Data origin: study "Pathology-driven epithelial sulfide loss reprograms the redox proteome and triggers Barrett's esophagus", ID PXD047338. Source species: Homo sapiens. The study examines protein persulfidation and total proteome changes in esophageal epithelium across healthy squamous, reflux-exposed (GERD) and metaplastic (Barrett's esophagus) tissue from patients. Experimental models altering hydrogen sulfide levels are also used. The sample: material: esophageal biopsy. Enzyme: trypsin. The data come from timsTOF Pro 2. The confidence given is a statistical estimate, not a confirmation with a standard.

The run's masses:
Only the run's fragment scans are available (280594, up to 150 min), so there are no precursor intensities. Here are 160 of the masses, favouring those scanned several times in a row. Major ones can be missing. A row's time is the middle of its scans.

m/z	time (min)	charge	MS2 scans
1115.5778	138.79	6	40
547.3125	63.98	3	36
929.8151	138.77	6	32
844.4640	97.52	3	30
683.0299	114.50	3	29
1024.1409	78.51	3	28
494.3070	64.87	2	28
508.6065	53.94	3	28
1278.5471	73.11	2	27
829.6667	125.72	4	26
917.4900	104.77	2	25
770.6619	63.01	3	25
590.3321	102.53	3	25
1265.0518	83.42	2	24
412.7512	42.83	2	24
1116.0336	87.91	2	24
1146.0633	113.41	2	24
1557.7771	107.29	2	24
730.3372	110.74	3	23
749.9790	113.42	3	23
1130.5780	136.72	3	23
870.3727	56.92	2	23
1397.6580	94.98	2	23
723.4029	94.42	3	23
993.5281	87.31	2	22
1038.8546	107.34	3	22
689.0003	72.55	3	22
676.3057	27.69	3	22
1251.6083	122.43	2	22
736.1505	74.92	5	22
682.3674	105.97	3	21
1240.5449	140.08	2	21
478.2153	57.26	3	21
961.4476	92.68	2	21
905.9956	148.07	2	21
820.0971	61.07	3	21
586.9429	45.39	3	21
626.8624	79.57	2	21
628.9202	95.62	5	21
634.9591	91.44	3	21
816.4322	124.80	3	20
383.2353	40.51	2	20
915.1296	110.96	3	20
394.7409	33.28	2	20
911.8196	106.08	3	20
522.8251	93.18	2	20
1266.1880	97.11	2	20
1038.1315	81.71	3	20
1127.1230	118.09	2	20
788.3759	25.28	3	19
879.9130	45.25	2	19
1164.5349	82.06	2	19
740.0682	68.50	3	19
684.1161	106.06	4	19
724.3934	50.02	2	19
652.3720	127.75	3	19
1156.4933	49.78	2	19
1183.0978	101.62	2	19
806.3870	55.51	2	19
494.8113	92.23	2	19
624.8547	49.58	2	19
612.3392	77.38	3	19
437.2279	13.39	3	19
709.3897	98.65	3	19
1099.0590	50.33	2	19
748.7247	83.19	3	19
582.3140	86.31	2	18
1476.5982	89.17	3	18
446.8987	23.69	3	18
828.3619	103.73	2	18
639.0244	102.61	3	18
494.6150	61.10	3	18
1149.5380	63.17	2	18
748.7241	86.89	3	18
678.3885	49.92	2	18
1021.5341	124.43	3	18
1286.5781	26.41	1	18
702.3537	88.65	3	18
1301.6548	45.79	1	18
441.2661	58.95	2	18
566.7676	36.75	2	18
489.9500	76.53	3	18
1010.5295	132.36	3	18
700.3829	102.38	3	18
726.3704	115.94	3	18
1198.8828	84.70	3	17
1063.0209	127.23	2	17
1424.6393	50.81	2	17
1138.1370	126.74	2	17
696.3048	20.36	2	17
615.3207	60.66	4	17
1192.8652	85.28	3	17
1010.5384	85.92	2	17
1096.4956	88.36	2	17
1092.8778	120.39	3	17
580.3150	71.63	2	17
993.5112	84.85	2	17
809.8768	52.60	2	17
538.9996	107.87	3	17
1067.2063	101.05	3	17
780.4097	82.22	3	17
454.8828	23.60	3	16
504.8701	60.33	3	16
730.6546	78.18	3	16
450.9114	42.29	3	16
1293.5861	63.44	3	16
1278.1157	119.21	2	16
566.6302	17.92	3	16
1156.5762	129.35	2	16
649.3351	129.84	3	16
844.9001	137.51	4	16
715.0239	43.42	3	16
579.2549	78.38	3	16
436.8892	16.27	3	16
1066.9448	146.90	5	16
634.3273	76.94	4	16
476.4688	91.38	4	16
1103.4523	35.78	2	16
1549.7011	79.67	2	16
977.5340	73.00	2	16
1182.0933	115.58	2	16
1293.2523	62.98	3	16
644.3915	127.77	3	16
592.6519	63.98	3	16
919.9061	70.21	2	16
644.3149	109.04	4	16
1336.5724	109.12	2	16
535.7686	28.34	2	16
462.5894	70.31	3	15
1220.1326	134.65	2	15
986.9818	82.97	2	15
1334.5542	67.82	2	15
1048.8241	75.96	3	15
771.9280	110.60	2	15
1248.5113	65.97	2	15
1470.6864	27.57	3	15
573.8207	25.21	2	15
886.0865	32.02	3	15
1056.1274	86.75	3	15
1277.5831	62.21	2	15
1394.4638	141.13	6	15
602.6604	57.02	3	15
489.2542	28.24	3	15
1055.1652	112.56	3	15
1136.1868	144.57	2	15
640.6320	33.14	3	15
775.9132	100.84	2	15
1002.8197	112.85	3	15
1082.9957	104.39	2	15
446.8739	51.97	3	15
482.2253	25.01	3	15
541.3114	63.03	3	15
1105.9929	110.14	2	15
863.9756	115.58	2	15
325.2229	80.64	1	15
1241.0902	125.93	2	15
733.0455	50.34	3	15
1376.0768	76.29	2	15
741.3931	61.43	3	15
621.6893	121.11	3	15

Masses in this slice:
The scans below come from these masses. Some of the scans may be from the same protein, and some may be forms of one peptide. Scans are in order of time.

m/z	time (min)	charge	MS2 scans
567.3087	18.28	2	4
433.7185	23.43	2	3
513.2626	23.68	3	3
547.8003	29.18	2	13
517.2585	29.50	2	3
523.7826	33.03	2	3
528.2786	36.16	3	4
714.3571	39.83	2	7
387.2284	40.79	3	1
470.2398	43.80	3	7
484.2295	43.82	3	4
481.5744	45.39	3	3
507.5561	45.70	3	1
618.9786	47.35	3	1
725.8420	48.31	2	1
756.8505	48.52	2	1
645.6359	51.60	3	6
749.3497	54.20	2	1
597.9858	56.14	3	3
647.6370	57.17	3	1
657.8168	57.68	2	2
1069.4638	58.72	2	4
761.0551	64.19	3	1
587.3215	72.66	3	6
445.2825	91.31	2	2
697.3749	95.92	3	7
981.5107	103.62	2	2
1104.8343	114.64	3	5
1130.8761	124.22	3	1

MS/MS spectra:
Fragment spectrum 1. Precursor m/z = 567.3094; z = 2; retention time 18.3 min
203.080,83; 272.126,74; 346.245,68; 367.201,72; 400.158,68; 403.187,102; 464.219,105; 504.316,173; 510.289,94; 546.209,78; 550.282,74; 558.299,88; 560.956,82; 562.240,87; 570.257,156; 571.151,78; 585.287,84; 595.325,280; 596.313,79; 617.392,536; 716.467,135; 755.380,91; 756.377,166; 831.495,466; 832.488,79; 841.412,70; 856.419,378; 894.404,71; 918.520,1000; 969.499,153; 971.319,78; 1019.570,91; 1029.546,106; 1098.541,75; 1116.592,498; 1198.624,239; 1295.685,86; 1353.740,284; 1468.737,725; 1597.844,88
Fragment assignments: 346.245 = y3, 504.316 = y5, 617.392 = y6, 716.467 = y7, 831.495 = y8, 918.520 = y9, 1019.570 = y10, 510.289 = y10(2+), 841.412 = b9-H2O, 969.499 = b10-H2O, 558.299 = parent-H2O(2+)
Candidate peptides: {"NTSDVISAAKK": "confident, 99%"}
Source protein: Catenin alpha-1 (CTNNA1, P35221)

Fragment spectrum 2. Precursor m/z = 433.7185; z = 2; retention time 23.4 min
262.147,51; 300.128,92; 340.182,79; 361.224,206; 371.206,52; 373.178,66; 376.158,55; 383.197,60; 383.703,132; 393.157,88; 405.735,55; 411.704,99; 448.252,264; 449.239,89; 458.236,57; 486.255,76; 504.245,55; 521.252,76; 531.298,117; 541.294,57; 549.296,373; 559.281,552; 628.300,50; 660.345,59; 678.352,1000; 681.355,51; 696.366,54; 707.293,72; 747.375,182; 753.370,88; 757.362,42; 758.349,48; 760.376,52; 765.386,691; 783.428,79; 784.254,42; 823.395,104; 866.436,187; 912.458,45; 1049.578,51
Fragment assignments: no ion series assigned
Candidate peptides: unassigned

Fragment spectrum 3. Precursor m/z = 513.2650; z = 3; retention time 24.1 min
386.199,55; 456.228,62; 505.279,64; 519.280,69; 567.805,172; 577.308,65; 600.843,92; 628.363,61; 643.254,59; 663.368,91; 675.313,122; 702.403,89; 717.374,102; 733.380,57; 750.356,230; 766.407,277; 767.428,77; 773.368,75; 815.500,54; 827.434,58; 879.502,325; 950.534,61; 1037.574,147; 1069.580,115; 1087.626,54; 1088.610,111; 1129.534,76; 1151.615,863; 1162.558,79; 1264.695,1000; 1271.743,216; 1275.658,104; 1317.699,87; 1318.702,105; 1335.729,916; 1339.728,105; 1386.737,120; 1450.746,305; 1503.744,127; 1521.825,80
Fragment assignments: 766.407 = y6, 879.502 = y7, 950.534 = y8, 1037.574 = y9, 519.280 = y9(2+), 1151.615 = y10, 1264.695 = y11, 1335.729 = y12, 1450.746 = y13, 1162.558 = b11, 505.279 = y4-H2O, 815.500 = y7-CH4SO, 567.805 = y10-NH3(2+), 1317.699 = y12-H2O, 1318.702 = y12-NH3, 717.374 = y13-NH3(2+)
Candidate peptides: {"SDALNSAIDKM[Oxidation]TKK": "confident, 99%"}
Source protein: Catenin alpha-1 (CTNNA1, P35221)

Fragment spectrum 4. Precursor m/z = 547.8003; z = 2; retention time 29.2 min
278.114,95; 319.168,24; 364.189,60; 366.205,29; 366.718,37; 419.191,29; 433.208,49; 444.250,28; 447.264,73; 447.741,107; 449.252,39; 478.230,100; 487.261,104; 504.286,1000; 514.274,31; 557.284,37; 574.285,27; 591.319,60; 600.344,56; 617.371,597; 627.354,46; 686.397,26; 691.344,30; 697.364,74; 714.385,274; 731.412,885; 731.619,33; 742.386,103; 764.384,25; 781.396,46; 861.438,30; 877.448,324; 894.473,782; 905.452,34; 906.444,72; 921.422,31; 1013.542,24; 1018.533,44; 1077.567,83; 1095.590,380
Fragment assignments: 447.264 = y4, 504.286 = y5, 617.371 = y6, 731.412 = y7, 366.205 = y7(2+), 894.473 = y8, 447.741 = y8(2+), 364.189 = b3, 478.230 = b4, 591.319 = b5, 487.261 = y5-NH3, 600.344 = y6-NH3, 714.385 = y7-NH3, 877.448 = y8-NH3, 574.285 = b5-NH3, 278.114 = YN internal
Candidate peptides: {"SLYNLGGSKR": "confident, 99%"}
Source protein: Keratin, type II cytoskeletal 5 (KRT5, P13647) (or a close relative), a common contaminant

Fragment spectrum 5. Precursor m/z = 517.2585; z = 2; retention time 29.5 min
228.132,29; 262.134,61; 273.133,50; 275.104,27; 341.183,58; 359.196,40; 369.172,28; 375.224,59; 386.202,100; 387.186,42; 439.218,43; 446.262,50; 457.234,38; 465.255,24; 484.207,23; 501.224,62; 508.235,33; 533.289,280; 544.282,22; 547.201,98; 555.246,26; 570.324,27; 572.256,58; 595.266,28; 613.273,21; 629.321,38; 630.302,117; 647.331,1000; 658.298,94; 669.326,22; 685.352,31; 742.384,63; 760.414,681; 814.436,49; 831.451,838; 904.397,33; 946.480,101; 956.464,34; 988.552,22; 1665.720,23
Relative to scan 3, this peptide measures about 504.27 Da lighter. Shifted by that mass: scan 3's y6 to 262.134 (y2 here), y7 to 375.224 (y3 here), y8 to 446.262 (y4 here), y10 to 647.331 (y6 here), y11 to 760.414 (y7 here).
Fragment assignments: 262.134 = y2, 375.224 = y3, 446.262 = y4, 533.289 = y5, 647.331 = y6, 760.414 = y7, 831.451 = y8, 946.480 = y9, 387.186 = b4, 501.224 = b5, 629.321 = y6-H2O, 630.302 = y6-NH3, 814.436 = y8-NH3, 369.172 = b4-H2O, 484.207 = b5-NH3, 228.132 = LN internal, 386.202 = ALNS internal
Candidate peptides: {"SDALNSAIDK": "confident, 99%"}
Source protein: Catenin alpha-1 (CTNNA1, P35221)

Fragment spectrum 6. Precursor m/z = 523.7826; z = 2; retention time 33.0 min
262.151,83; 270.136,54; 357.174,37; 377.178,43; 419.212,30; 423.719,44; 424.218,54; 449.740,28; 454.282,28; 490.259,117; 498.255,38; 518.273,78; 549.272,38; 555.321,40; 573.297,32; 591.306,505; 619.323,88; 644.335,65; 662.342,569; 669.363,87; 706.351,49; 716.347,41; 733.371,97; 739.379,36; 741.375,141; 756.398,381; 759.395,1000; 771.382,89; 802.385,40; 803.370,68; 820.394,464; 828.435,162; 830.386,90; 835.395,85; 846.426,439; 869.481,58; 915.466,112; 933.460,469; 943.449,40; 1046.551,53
Fragment assignments: 419.212 = y3, 518.273 = y4, 619.323 = y5, 733.371 = y6, 820.394 = y7, 555.321 = y5-CH4SO, 669.363 = y6-CH4SO, 716.347 = y6-NH3, 756.398 = y7-CH4SO, 802.385 = y7-H2O, 803.370 = y7-NH3, 869.481 = y8-CH4SO, 915.466 = y8-H2O
Candidate peptides: {"LLSNTVM[Oxidation]PR": "likely, 75%"}
Source protein: Catenin alpha-1 (CTNNA1, P35221), if the peptide is right

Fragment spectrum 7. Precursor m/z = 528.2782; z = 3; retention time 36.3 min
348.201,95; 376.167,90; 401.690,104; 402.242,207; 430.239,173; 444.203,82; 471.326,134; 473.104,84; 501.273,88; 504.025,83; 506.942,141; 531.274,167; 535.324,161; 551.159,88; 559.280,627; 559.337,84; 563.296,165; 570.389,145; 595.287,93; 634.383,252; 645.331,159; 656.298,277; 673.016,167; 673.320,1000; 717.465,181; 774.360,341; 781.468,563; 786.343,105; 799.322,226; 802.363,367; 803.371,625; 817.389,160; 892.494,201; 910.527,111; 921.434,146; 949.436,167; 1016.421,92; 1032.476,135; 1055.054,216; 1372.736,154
Fragment assignments: 535.324 = y4, 634.383 = y5, 781.468 = y6, 430.239 = b4, 559.280 = b5, 673.320 = b6, 802.363 = b7, 401.690 = b7(2+), 949.436 = b8, 471.326 = y4-CH4SO, 717.465 = y6-CH4SO, 892.494 = y7-H2O, 656.298 = b6-NH3, 402.242 = a4, 645.331 = a6, 921.434 = a8, 506.942 = parent-CH4SO(3+)
Candidate peptides: {"RTTAENEFVM[Oxidation]LKK": "confident, 99%"}
Source protein: Keratin, type II cytoskeletal 5 (KRT5, P13647) (or a close relative), a common contaminant

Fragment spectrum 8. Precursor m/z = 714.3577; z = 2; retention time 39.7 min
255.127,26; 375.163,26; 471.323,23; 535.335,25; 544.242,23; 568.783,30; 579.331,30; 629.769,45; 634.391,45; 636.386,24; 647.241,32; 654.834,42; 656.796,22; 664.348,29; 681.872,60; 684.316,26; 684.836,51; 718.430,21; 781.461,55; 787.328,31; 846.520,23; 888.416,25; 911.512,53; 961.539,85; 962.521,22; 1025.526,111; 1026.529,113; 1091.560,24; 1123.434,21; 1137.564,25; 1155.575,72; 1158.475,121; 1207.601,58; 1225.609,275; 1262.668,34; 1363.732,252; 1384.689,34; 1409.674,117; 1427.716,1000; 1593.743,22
Compared with scan 7, the neutral mass is about 155.11 Da lighter. The peaks in common include that scan's y5 and y6. Moved by the same mass: that scan's b7 to 647.241 (b6 here).
Fragment assignments: 634.391 = y5, 781.461 = y6, 1025.526 = y8, 1225.609 = y10, 647.241 = b6, 471.323 = y4-CH4SO, 568.783 = y9-H2O(2+), 1207.601 = y10-H2O, 654.834 = y11-H2O(2+), 1026.529 = y8 iso1
Candidate peptides: {"TTAEN[Deamidated]EFVM[Oxidation]LKK": "likely, 70%"}
Source protein: Keratin, type II cytoskeletal 5 (KRT5, P13647) (or a close relative), a common contaminant, if the peptide is right

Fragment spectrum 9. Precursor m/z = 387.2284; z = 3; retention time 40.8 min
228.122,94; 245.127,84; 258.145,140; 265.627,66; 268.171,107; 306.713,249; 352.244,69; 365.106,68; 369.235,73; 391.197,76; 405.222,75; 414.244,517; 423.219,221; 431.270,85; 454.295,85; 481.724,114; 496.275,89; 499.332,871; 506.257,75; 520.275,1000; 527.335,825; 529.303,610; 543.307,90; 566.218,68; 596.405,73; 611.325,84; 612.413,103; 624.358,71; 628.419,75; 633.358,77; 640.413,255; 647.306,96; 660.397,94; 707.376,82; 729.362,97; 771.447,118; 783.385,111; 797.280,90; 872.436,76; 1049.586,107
Fragment assignments: 423.219 = y3, 520.275 = y4, 633.358 = y5, 414.244 = b3, 640.413 = b5, 369.235 = b6(2+), 258.145 = y2-H2O, 612.413 = a5, 245.127 = PF internal
Candidate peptides: {"RKEILPFEK": "confident, 99%"}
Source protein: SAFB-like transcription modulator (SLTM, Q9NWH9)

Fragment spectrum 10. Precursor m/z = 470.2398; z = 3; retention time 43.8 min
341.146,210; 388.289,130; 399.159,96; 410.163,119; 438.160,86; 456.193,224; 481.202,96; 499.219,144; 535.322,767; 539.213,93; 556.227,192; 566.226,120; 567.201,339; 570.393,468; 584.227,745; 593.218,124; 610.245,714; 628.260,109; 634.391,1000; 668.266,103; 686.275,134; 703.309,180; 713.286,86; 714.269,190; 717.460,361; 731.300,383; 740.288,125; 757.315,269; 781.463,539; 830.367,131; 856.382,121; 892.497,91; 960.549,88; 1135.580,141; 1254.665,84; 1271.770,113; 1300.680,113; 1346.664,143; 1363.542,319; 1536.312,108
Fragment assignments: 388.289 = y3, 535.322 = y4, 634.391 = y5, 781.463 = y6, 499.219 = b5, 628.260 = b6, 570.393 = y5-CH4SO, 717.460 = y6-CH4SO, 892.497 = y7-H2O, 960.549 = y8-CH4SO, 1135.580 = y9-H2O, 481.202 = b5-H2O, 610.245 = b6-H2O, 757.315 = b7-H2O, 856.382 = b8-H2O
Candidate peptides: {"T[Dehydrated]TAENEFVM[Oxidation]LKK": "unlikely, 25%", "TT[Dehydrated]AENEFVM[Oxidation]LKK": "unlikely, 25%", "TTAE[Dehydrated]NEFVM[Oxidation]LKK": "unlikely, 25%", "TTAENE[Dehydrated]FVM[Oxidation]LKK": "unlikely, 15%"}
Same sequence; the site is what is uncertain.
Source protein: Keratin, type II cytoskeletal 5 (KRT5, P13647) (or a close relative), a common contaminant

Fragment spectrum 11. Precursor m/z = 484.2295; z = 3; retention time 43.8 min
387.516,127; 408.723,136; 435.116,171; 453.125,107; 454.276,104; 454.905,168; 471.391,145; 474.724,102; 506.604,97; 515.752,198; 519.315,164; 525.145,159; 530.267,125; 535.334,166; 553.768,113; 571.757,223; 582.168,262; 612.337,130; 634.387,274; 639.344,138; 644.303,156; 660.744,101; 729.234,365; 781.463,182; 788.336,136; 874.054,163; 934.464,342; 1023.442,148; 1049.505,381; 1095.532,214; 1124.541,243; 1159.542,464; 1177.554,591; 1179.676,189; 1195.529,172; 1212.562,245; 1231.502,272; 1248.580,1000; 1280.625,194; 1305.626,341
Relative to scan 7, this peptide measures about 132.15 Da lighter. Recurring here: scan 7's y4, y5 and y6.
Fragment assignments: 535.334 = y4, 634.387 = y5, 781.463 = y6, 934.464 = y7, 1177.554 = y9, 1248.580 = y10, 515.752 = y8-H2O(2+), 1159.542 = y9-H2O
Candidate peptides: {"TTAENEFVM[Oxidation]LKK + an aluminium ion in place of three protons (+23.958 Da) (site open)": "probable, 90%"}
Source protein: Keratin, type II cytoskeletal 5 (KRT5, P13647) (or a close relative), a common contaminant

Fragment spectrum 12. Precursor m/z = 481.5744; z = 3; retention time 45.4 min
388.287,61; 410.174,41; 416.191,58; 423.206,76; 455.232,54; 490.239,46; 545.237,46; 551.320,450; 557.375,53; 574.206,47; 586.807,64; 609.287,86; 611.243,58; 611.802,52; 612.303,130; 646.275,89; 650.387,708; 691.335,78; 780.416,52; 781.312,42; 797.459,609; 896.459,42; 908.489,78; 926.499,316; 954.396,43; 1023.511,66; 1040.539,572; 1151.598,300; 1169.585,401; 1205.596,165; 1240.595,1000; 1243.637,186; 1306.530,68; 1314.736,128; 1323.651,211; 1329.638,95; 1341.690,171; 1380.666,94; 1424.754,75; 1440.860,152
Fragment assignments: 388.287 = y3, 551.320 = y4, 650.387 = y5, 797.459 = y6, 926.499 = y7, 1040.539 = y8, 1169.585 = y9, 1341.690 = y11, 646.275 = b6, 908.489 = y7-H2O, 1023.511 = y8-NH3, 611.802 = y10-H2O(2+), 612.303 = y10-NH3(2+), 1323.651 = y11-H2O, 410.174 = FVM[Dioxidation] internal
Candidate peptides: {"TTAENEFVM[Dioxidation]LKK": "probable, 90%"}
Source protein: Keratin, type II cytoskeletal 5 (KRT5, P13647) (or a close relative), a common contaminant

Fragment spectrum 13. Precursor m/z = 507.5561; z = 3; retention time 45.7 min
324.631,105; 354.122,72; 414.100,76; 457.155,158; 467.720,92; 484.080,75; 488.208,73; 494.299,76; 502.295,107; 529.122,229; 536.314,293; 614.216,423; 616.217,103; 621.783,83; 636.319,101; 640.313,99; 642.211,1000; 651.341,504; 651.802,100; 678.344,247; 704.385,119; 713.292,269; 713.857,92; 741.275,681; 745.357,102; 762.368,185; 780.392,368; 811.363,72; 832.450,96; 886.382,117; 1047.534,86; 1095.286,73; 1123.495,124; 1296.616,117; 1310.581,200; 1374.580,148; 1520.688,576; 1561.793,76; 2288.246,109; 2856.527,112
Fragment assignments: 536.314 = y4, 651.341 = y5, 780.392 = y6, 529.122 = b4, 642.211 = b5, 741.275 = b6, 1374.580 = b11, 762.368 = y6-H2O, 621.783 = y10-NH3(2+), 614.216 = a5
Candidate peptides: {"NM[Oxidation]QDLVEDFKNK with an aluminium ion in place of three protons (+23.958 Da) (unlocalised)": "probable, 90%"}
Source protein: Keratin, type II cytoskeletal 5 (KRT5, P13647) (or a close relative), a common contaminant

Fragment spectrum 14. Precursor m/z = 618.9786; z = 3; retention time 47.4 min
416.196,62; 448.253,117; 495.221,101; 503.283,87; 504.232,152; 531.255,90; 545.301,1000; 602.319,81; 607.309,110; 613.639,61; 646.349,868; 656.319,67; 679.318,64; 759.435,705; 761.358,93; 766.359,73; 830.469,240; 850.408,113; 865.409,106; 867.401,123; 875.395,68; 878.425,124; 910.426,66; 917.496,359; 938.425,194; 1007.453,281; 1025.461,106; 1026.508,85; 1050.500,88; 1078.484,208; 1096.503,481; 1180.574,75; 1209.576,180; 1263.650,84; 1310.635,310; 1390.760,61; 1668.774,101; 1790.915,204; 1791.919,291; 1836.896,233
Fragment assignments: 448.253 = y4, 545.301 = y5, 646.349 = y6, 759.435 = y7, 830.469 = y8, 917.496 = y9, 679.318 = b7, 766.359 = b8, 867.401 = b9, 938.425 = b10, 1025.461 = b11, 1096.503 = b12, 1209.576 = b13, 1310.635 = b14, 1007.453 = b11-H2O, 504.232 = b11-H2O(2+), 1078.484 = b12-H2O
Candidate peptides: {"SGGSRSFSTASAITPSVSR": "confident, 99%"}
Source protein: Keratin, type II cytoskeletal 5 (KRT5, P13647) (or a close relative), a common contaminant

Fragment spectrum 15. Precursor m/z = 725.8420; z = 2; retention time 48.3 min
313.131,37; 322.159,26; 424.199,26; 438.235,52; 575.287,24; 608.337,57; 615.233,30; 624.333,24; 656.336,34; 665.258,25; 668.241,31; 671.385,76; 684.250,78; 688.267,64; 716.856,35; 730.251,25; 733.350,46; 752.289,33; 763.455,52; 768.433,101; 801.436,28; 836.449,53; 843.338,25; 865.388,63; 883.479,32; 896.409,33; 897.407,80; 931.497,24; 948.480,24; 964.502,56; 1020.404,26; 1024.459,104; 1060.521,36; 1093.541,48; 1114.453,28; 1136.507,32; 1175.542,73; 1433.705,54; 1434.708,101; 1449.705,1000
Fragment assignments: 438.235 = y3, 608.337 = y5, 836.449 = y7, 964.502 = y8, 1093.541 = y9, 615.233 = b6, 730.251 = b7, 843.338 = b8
Candidate peptides: {"N[Deamidated]AGNEQDLGIQYK": "possible, 50%", "NAGN[Deamidated]EQDLGIQYK": "possible, 40%"}
Same sequence; the site is what is uncertain.
Source protein: Catenin alpha-1 (CTNNA1, P35221)

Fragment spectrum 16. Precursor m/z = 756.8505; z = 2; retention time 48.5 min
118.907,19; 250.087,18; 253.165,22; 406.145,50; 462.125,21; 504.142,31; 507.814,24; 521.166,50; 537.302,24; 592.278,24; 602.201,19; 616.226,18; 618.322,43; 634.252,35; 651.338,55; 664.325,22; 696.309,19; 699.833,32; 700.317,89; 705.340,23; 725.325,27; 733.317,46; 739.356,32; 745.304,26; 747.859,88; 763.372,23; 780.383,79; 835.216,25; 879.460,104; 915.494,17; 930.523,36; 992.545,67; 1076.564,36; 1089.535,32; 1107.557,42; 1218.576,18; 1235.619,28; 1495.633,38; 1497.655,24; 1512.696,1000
Compared with scan 13, the neutral mass is about 7.96 Da lighter. Shared peaks include scan 13's y5 and y6. Moved by the same mass: scan 13's b4 to 521.166, b5 to 634.252, b6 to 733.317.
Fragment assignments: 651.338 = y5, 780.383 = y6, 879.460 = y7, 992.545 = y8, 1107.557 = y9, 1235.619 = y10, 618.322 = y10(2+), 699.833 = y11(2+), 406.145 = b3, 521.166 = b4, 634.252 = b5, 733.317 = b6, 763.372 = y6-NH3, 1218.576 = y10-NH3, 504.142 = b4-NH3, 250.087 = a2, 747.859 = parent-H2O(2+), 1512.696 = parent
Candidate peptides: {"NM[Dioxidation]QDLVEDFKNK": "probable, 90%"}
Source protein: Keratin, type II cytoskeletal 5 (KRT5, P13647) (or a close relative), a common contaminant

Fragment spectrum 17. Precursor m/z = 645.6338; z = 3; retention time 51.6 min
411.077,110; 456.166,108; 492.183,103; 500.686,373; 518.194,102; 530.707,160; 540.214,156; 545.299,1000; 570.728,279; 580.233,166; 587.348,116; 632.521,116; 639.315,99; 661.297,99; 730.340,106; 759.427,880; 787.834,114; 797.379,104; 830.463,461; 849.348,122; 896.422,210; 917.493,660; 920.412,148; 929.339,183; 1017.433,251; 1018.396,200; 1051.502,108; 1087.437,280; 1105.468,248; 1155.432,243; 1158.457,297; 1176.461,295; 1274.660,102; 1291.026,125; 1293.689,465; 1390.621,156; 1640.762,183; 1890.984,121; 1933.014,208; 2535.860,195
Fragment assignments: 545.299 = y5, 759.427 = y7, 830.463 = y8, 917.493 = y9, 1018.396 = b10, 1176.461 = b12, 787.834 = b16(2+), 661.297 = b7-H3PO4, 929.339 = b9-H2O, 920.412 = b10-H3PO4, 500.686 = b10-H2O(2+), 1158.457 = b12-H2O
Candidate peptides: {"SGGS[Phospho]RSFSTASAITPSVSR": "unlikely, 30%", "SGGSRS[Phospho]FSTASAITPSVSR": "unlikely, 25%", "S[Phospho]GGSRSFSTASAITPSVSR": "unlikely, 20%", "SGGSRSFS[Phospho]TASAITPSVSR": "unlikely, 10%"}
Same sequence; the site is what is uncertain.
Source protein: Keratin, type II cytoskeletal 5 (KRT5, P13647) (or a close relative), a common contaminant

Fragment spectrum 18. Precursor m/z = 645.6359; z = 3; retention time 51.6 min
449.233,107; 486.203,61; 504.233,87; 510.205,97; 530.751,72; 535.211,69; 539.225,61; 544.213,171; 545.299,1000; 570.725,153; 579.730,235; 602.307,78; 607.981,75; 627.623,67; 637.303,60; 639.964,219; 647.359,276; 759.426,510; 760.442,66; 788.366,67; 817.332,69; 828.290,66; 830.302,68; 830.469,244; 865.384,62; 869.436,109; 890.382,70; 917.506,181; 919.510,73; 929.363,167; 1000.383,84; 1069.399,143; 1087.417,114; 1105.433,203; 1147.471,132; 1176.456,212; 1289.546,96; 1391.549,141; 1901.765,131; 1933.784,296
Fragment assignments: 545.299 = y5, 759.426 = y7, 830.469 = y8, 917.506 = y9, 1105.433 = b11, 1176.456 = b12, 1289.546 = b13, 828.290 = b8-H2O, 929.363 = b9-H2O, 1000.383 = b10-H2O, 1087.417 = b11-H2O, 504.233 = b11-H3PO4(2+), 544.213 = b11-H2O(2+), 579.730 = b12-H2O(2+), 639.964 = parent-NH3(3+)
Candidate peptides: {"SGGSRS[Phospho]FSTASAITPSVSR": "unlikely, 30%", "SGGS[Phospho]RSFSTASAITPSVSR": "unlikely, 30%", "SGGSRSFS[Phospho]TASAITPSVSR": "unlikely, 10%", "S[Phospho]GGSRSFSTASAITPSVSR": "unlikely, 10%"}
Same sequence; the site is what is uncertain.
Source protein: Keratin, type II cytoskeletal 5 (KRT5, P13647) (or a close relative), a common contaminant

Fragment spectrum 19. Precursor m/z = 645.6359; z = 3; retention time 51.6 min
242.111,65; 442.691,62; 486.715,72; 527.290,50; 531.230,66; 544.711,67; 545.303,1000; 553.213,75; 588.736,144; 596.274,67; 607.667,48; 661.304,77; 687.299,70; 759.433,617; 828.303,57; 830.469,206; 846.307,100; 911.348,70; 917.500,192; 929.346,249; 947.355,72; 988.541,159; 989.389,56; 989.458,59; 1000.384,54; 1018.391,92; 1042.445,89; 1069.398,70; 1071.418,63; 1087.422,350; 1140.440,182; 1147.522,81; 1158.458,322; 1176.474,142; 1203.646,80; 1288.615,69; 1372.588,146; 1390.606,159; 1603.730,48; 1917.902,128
Fragment assignments: 545.303 = y5, 759.433 = y7, 830.469 = y8, 917.500 = y9, 988.541 = y10, 846.307 = b8, 947.355 = b9, 1018.391 = b10, 553.213 = b11(2+), 1176.474 = b12, 588.736 = b12(2+), 1390.606 = b14, 527.290 = y5-H2O, 661.304 = b7-H3PO4, 828.303 = b8-H2O, 929.346 = b9-H2O, 1000.384 = b10-H2O, 1087.422 = b11-H2O, 544.711 = b11-NH3(2+), 1158.458 = b12-H2O, 1372.588 = b14-H2O, 687.299 = b14-NH3(2+)
Candidate peptides: {"SGGSRS[Phospho]FSTASAITPSVSR": "possible, 40%", "SGGS[Phospho]RSFSTASAITPSVSR": "possible, 40%", "S[Phospho]GGSRSFSTASAITPSVSR": "unlikely, 5%"}
Same sequence; the site is what is uncertain.
Source protein: Keratin, type II cytoskeletal 5 (KRT5, P13647) (or a close relative), a common contaminant

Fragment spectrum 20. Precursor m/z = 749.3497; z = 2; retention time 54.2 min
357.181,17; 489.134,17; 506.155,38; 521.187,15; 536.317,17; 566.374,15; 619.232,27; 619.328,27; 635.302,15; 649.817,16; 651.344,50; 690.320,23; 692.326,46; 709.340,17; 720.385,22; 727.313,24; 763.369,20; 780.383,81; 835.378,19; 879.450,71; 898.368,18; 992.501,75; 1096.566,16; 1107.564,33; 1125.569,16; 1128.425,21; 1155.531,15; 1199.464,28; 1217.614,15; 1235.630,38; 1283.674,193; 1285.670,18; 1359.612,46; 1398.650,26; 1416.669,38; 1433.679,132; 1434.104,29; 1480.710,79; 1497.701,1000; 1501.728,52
Against scan 13, this peptide measures about 22.96 Da lighter. Recurring here: that scan's y4, y5 and y6. Moved by the same mass: scan 13's b4 to 506.155.
Fragment assignments: 536.317 = y4, 651.344 = y5, 780.383 = y6, 879.450 = y7, 1107.564 = y9, 1235.630 = y10, 506.155 = b4, 619.232 = b5, 763.369 = y6-NH3, 1217.614 = y10-H2O, 489.134 = b4-NH3
Candidate peptides: {"N[Deamidated]M[Oxidation]QDLVEDFKNK": "probable, 85%", "NM[Oxidation]Q[Deamidated]DLVEDFKNK": "unlikely, 15%"}
Same sequence; the site is what is uncertain.
Source protein: Keratin, type II cytoskeletal 5 (KRT5, P13647) (or a close relative), a common contaminant

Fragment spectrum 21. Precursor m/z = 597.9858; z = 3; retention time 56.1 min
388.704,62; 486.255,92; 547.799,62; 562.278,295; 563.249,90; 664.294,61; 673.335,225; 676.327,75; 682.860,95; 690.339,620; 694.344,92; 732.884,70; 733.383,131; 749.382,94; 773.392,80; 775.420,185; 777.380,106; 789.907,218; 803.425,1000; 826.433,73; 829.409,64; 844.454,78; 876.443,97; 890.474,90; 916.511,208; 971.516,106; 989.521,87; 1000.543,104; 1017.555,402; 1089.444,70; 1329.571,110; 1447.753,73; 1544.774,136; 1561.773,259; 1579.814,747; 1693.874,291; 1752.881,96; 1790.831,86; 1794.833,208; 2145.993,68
Fragment assignments: 562.278 = y5, 690.339 = y6, 803.425 = y7, 916.511 = y8, 1017.555 = y9, 732.884 = y12(2+), 1579.814 = y13, 876.443 = b7, 989.521 = b8, 1544.774 = b13, 1000.543 = y9-NH3, 1447.753 = y12-NH3, 1561.773 = y13-H2O, 971.516 = b8-H2O, 486.255 = b8-H2O(2+)
Candidate peptides: {"VLDTKW[Dioxidation]TLLQEQGTK": "probable, 85%"}
Source protein: Keratin, type II cytoskeletal 5 (KRT5, P13647) (or a close relative), a common contaminant

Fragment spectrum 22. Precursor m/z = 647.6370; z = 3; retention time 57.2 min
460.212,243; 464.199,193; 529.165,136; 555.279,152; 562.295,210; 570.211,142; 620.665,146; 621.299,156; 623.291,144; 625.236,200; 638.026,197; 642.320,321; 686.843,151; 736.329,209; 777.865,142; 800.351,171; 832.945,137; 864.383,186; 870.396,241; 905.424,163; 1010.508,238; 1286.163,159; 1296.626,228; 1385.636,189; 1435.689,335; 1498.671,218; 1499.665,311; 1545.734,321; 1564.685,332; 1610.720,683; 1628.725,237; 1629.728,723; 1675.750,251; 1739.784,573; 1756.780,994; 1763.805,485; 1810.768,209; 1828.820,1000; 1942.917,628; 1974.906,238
Fragment assignments: 1010.508 = y7, 562.295 = y8(2+), 1385.636 = y10, 1499.665 = y11, 1628.725 = y12, 1756.780 = y13, 460.212 = y3-H2O, 1435.689 = y11-CH4SO, 1610.720 = y12-H2O, 1739.784 = y13-NH3, 870.396 = y13-NH3(2+), 1810.768 = y14-NH3, 905.424 = y14-H2O(2+)
Candidate peptides: {"LAQENM[Oxidation]DLFKEQW[Oxidation]EK": "unlikely, 30%"}
Source protein: Catenin alpha-1 (CTNNA1, P35221), if the peptide is right

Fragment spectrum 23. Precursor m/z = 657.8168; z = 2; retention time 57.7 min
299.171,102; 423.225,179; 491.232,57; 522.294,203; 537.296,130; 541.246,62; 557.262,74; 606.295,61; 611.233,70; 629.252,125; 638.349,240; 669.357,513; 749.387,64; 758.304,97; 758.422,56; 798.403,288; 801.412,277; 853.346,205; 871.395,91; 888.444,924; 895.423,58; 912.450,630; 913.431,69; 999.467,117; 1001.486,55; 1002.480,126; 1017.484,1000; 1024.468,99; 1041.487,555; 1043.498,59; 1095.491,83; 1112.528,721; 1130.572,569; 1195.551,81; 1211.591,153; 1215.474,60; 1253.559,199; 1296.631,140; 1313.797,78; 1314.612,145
Compared with scan 12, the neutral mass is about 128.08 Da lighter. Moved by the same mass: scan 12's y5 to 522.294 (y4 here), y7 to 798.403 (y6 here), y8 to 912.450 (y7 here), y9 to 1041.487 (y8 here).
Fragment assignments: 423.225 = y3, 522.294 = y4, 669.357 = y5, 798.403 = y6, 912.450 = y7, 1041.487 = y8, 1112.528 = y9, 895.423 = y7-NH3, 1024.468 = y8-NH3, 1095.491 = y9-NH3, 1195.551 = y10-H2O, 1314.612 = parent
Candidate peptides: {"TTAENEFVM[Dioxidation]LK": "probable, 90%"}
Source protein: Keratin, type II cytoskeletal 5 (KRT5, P13647) (or a close relative), a common contaminant

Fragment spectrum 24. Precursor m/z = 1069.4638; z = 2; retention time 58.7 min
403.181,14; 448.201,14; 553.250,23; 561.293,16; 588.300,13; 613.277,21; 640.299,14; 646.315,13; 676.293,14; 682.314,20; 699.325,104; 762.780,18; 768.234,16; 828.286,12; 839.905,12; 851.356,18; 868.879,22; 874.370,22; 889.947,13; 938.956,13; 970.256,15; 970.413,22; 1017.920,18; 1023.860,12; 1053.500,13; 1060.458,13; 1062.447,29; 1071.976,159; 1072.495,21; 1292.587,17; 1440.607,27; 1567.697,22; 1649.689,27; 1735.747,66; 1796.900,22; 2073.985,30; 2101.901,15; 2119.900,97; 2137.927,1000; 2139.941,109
Fragment assignments: 561.293 = y5, 1735.747 = y15, 403.181 = b4, 699.325 = b7, 553.250 = b6-H2O, 682.314 = b7-NH3, 1060.458 = parent-H2O(2+), 2137.927 = parent
Candidate peptides: {"LSSDPAQPM[Oxidation]DENEFIDASR": "possible, 60%"}
Source protein: Catenin alpha-1 (CTNNA1, P35221), if the peptide is right

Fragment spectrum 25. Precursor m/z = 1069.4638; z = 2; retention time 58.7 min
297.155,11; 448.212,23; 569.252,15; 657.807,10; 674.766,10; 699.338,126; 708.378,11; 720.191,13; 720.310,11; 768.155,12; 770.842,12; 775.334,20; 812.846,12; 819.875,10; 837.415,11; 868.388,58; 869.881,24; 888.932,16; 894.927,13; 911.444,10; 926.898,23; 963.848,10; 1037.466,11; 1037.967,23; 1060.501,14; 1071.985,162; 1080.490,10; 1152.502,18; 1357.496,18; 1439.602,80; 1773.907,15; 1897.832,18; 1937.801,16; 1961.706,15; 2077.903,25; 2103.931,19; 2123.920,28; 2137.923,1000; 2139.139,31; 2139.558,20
Fragment assignments: 448.212 = y4, 708.378 = y6, 837.415 = y7, 1080.490 = y9, 1439.602 = y12, 720.310 = y12(2+), 868.388 = y15(2+), 1937.801 = y17, 699.338 = b7, 775.334 = y13-H2O(2+), 1037.466 = parent-CH4SO(2+), 1037.967 = parent-CH4SO(2+) iso1
Candidate peptides: {"LSSDPAQPM[Oxidation]DENEFIDASR": "probable, 90%"}
Source protein: Catenin alpha-1 (CTNNA1, P35221)

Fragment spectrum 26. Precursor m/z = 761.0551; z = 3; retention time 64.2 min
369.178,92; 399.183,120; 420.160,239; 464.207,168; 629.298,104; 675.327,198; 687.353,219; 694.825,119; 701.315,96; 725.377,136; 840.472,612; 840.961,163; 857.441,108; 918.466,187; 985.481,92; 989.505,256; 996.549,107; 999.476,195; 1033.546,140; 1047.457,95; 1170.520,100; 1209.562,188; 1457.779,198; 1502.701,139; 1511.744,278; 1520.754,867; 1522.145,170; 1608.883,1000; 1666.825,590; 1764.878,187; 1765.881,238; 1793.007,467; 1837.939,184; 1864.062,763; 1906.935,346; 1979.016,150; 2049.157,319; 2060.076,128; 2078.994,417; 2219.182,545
Fragment assignments: 1764.878 = y17, 918.466 = y18(2+), 1906.935 = y19, 989.505 = y20(2+), 857.441 = b10-H2O, 1765.881 = y17 iso1
Candidate peptides: {"TTTAAAVASTGPSSRS[Phospho]PSTLLPK": "unlikely, 30%", "TTTAAAVASTGPSSRSPS[Phospho]TLLPK": "unlikely, 10%", "TTTAAAVASTGPSSRSPST[Phospho]LLPK": "unlikely, 5%", "TTTAAAVASTGPSS[Phospho]RSPSTLLPK": "unlikely, 5%"}
Same sequence; the site is what is uncertain.
Source protein: Microtubule-associated protein 4 (MAP4, P27816), if the peptide is right

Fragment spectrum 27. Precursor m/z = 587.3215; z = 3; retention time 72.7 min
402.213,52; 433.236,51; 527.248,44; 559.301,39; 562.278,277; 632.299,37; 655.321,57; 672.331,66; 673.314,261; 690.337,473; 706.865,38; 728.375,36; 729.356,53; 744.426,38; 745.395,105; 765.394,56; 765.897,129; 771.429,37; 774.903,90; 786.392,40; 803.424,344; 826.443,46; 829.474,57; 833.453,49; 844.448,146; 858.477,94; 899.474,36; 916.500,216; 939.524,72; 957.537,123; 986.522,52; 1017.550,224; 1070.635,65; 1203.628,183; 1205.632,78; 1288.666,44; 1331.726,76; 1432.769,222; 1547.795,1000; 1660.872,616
Relative to scan 21, this peptide measures about 31.99 Da lighter. Shared peaks include that scan's y5, y6, y7, y8 and y9. Moved by the same mass: scan 21's b7 to 844.448, b8 to 957.537, y13 to 1547.795.
Fragment assignments: 433.236 = y4, 562.278 = y5, 690.337 = y6, 803.424 = y7, 402.213 = y7(2+), 916.500 = y8, 1017.550 = y9, 1203.628 = y10, 1331.726 = y11, 1432.769 = y12, 1547.795 = y13, 1660.872 = y14, 844.448 = b7, 957.537 = b8, 672.331 = y6-H2O, 673.314 = y6-NH3, 786.392 = y7-NH3, 899.474 = y8-NH3, 765.394 = y13-H2O(2+), 765.897 = y13-NH3(2+), 826.443 = b7-H2O, 939.524 = b8-H2O
Candidate peptides: {"VLDTKWTLLQEQGTK": "confident, 99%"}
Source protein: Keratin, type II cytoskeletal 5 (KRT5, P13647) (or a close relative), a common contaminant

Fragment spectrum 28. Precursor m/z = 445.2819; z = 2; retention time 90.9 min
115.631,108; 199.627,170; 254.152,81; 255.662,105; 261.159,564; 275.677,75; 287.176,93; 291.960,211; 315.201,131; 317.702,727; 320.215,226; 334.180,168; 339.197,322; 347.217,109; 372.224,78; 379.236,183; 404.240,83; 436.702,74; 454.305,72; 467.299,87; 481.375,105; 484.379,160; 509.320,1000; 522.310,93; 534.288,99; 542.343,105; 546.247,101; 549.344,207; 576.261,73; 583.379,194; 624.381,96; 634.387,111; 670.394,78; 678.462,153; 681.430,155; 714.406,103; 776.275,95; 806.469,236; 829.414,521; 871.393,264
Fragment assignments: 261.159 = b2
Candidate peptides: {"FLVRLNK": "possible, 60%"}
Source protein: Dedicator of cytokinesis protein 3 (DOCK3, Q8IZD9), if the peptide is right

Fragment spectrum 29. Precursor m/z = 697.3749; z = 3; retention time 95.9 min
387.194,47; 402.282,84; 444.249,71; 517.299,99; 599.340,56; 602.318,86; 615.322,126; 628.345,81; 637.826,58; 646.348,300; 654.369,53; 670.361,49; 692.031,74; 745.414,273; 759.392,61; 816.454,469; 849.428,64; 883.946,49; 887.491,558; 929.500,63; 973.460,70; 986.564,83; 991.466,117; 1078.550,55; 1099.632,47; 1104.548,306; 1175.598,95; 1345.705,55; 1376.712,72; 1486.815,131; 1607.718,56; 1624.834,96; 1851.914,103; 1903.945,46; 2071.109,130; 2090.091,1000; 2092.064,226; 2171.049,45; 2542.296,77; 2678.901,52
Fragment assignments: 402.282 = y3, 517.299 = y4, 646.348 = y5, 745.414 = y6, 816.454 = y7, 887.491 = y8, 444.249 = y8(2+), 986.564 = y9, 1099.632 = y10, 991.466 = b8, 1104.548 = b9, 602.318 = b10(2+), 637.826 = b11(2+), 1345.705 = b12, 628.345 = y5-H2O, 670.361 = y12-H2O(2+), 973.460 = b8-H2O, 2090.091 = parent
Candidate peptides: {"ESQFLKEELVAAVEDVRK": "probable, 90%"}
Source protein: Catenin alpha-1 (CTNNA1, P35221)

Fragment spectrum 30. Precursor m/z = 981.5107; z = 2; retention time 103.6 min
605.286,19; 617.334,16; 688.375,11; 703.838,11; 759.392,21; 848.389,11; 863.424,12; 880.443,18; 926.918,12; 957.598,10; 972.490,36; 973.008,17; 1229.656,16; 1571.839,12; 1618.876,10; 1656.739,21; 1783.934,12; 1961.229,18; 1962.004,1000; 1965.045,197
Fragment assignments: 617.334 = y5, 688.375 = y6, 759.392 = y7, 1229.656 = y11, 605.286 = b5, 973.008 = parent-NH3(2+)
Candidate peptides: {"ESQFLKEELVAAVEDVR": "probable, 90%"}
Source protein: Catenin alpha-1 (CTNNA1, P35221)

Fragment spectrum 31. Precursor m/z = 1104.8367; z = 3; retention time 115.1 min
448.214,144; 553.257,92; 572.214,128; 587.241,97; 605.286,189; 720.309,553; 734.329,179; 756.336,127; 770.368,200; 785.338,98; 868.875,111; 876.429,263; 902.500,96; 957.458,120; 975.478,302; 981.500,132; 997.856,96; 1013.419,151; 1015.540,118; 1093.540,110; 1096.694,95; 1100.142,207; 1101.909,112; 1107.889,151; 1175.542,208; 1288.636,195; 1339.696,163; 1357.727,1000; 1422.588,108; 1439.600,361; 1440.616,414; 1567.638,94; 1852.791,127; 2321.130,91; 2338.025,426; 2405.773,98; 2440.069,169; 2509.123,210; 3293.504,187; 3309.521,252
Relative to scan 25, the neutral mass is about 1174.58 Da heavier. Shared peaks include that scan's y4, y12 and y12(2+).
Fragment assignments: 448.214 = y4, 1439.600 = y12, 720.309 = y12(2+), 2338.025 = y21, 605.286 = b5, 734.329 = b6, 975.478 = b9, 1175.542 = b11, 1288.636 = b12, 1422.588 = y12-NH3, 957.458 = b9-H2O
Candidate peptides: {"FTEQVEAAVEALSSDPAQPM[Oxidation]DENEFIDASR": "possible, 60%"}
Source protein: Catenin alpha-1 (CTNNA1, P35221), if the peptide is right

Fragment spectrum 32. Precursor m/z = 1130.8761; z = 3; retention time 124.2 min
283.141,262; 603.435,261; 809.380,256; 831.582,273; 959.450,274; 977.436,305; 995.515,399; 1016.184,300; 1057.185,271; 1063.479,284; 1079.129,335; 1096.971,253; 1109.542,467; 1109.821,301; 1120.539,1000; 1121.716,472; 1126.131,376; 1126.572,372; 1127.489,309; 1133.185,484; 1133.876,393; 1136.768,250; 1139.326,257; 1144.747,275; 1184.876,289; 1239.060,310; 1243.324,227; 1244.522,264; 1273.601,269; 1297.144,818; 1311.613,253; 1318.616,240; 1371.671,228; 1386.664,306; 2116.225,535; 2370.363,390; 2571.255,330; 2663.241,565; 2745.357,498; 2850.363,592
Fragment assignments: 1120.539 = y10, 1109.542 = y20(2+), 2663.241 = y25, 283.141 = b3, 1371.671 = b15
Candidate peptides: {"GQPFGAAVSTAGEVVFQTGM[Oxidation]VGYPEALTDPSYK": "possible, 50%"}
Source protein: Multifunctional protein CAD (CAD, P27708), if the peptide is right

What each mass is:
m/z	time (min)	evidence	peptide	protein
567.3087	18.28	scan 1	NTSDVISAAKK	CTNNA1
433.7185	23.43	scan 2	unknown	-
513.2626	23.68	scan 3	SDALNSAIDKM[Oxidation]TKK	CTNNA1
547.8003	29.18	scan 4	SLYNLGGSKR	KRT5 (or a close relative), a contaminant
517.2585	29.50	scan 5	SDALNSAIDK	CTNNA1
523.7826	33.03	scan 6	LLSNTVM[Oxidation]PR (uncertain)	CTNNA1, if the peptide is right
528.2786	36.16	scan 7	RTTAENEFVM[Oxidation]LKK	KRT5 (or a close relative), a contaminant
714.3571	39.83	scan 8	TTAEN[Deamidated]EFVM[Oxidation]LKK (uncertain)	KRT5 (or a close relative), a contaminant, if the peptide is right
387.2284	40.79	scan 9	RKEILPFEK	SLTM
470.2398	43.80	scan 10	T[Dehydrated]TAENEFVM[Oxidation]LKK (site uncertain)	KRT5 (or a close relative), a contaminant
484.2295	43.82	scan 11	TTAENEFVM[Oxidation]LKK plus an aluminium ion in place of three protons (+23.958 Da), site not determined	KRT5 (or a close relative), a contaminant
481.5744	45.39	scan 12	TTAENEFVM[Dioxidation]LKK	KRT5 (or a close relative), a contaminant
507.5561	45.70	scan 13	NM[Oxidation]QDLVEDFKNK plus an aluminium ion in place of three protons (+23.958 Da), site not determined	KRT5 (or a close relative), a contaminant
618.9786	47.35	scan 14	SGGSRSFSTASAITPSVSR	KRT5 (or a close relative), a contaminant
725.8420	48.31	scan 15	N[Deamidated]AGNEQDLGIQYK (site uncertain)	CTNNA1
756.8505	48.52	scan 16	NM[Dioxidation]QDLVEDFKNK	KRT5 (or a close relative), a contaminant
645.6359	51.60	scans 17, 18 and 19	SGGSRS[Phospho]FSTASAITPSVSR (site uncertain)	KRT5 (or a close relative), a contaminant
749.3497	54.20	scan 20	N[Deamidated]M[Oxidation]QDLVEDFKNK (site uncertain)	KRT5 (or a close relative), a contaminant
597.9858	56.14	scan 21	VLDTKW[Dioxidation]TLLQEQGTK	KRT5 (or a close relative), a contaminant
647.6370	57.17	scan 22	LAQENM[Oxidation]DLFKEQW[Oxidation]EK (only a guess)	CTNNA1, if the peptide is right
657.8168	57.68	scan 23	TTAENEFVM[Dioxidation]LK	KRT5 (or a close relative), a contaminant
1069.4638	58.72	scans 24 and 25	LSSDPAQPM[Oxidation]DENEFIDASR	CTNNA1
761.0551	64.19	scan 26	TTTAAAVASTGPSSRS[Phospho]PSTLLPK (only a guess)	MAP4, if the peptide is right
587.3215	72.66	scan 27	VLDTKWTLLQEQGTK	KRT5 (or a close relative), a contaminant
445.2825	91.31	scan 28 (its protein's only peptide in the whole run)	FLVRLNK (uncertain)	DOCK3, if the peptide is right (rests on one peptide)
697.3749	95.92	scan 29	ESQFLKEELVAAVEDVRK	CTNNA1
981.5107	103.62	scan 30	ESQFLKEELVAAVEDVR	CTNNA1
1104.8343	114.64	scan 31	FTEQVEAAVEALSSDPAQPM[Oxidation]DENEFIDASR (uncertain)	CTNNA1, if the peptide is right
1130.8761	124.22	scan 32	GQPFGAAVSTAGEVVFQTGM[Oxidation]VGYPEALTDPSYK (only a guess)	CAD, if the peptide is right

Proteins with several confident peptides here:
- Scans 1, 3, 5, 15, 25, 29 and 30: 7 peptides of Catenin alpha-1 (CTNNA1, P35221). These scans cover residues 82-99, 166-178, 361-374, 598-616 and 738-748 of its 906 residues. Scans 6, 22, 24 and 31 may belong here too.
- Scans 4, 7, 10, 11, 12, 13, 14, 16, 17, 18, 19, 20, 21, 23 and 27: 7 peptides of Keratin, type II cytoskeletal 5 (KRT5, P13647), a common contaminant. These scans cover residues 11-29, 64-73, 195-209, 246-257 and 265-277 of its 590 residues. 1 of the peptides could also come from a close relative. Scan 8 may belong here too.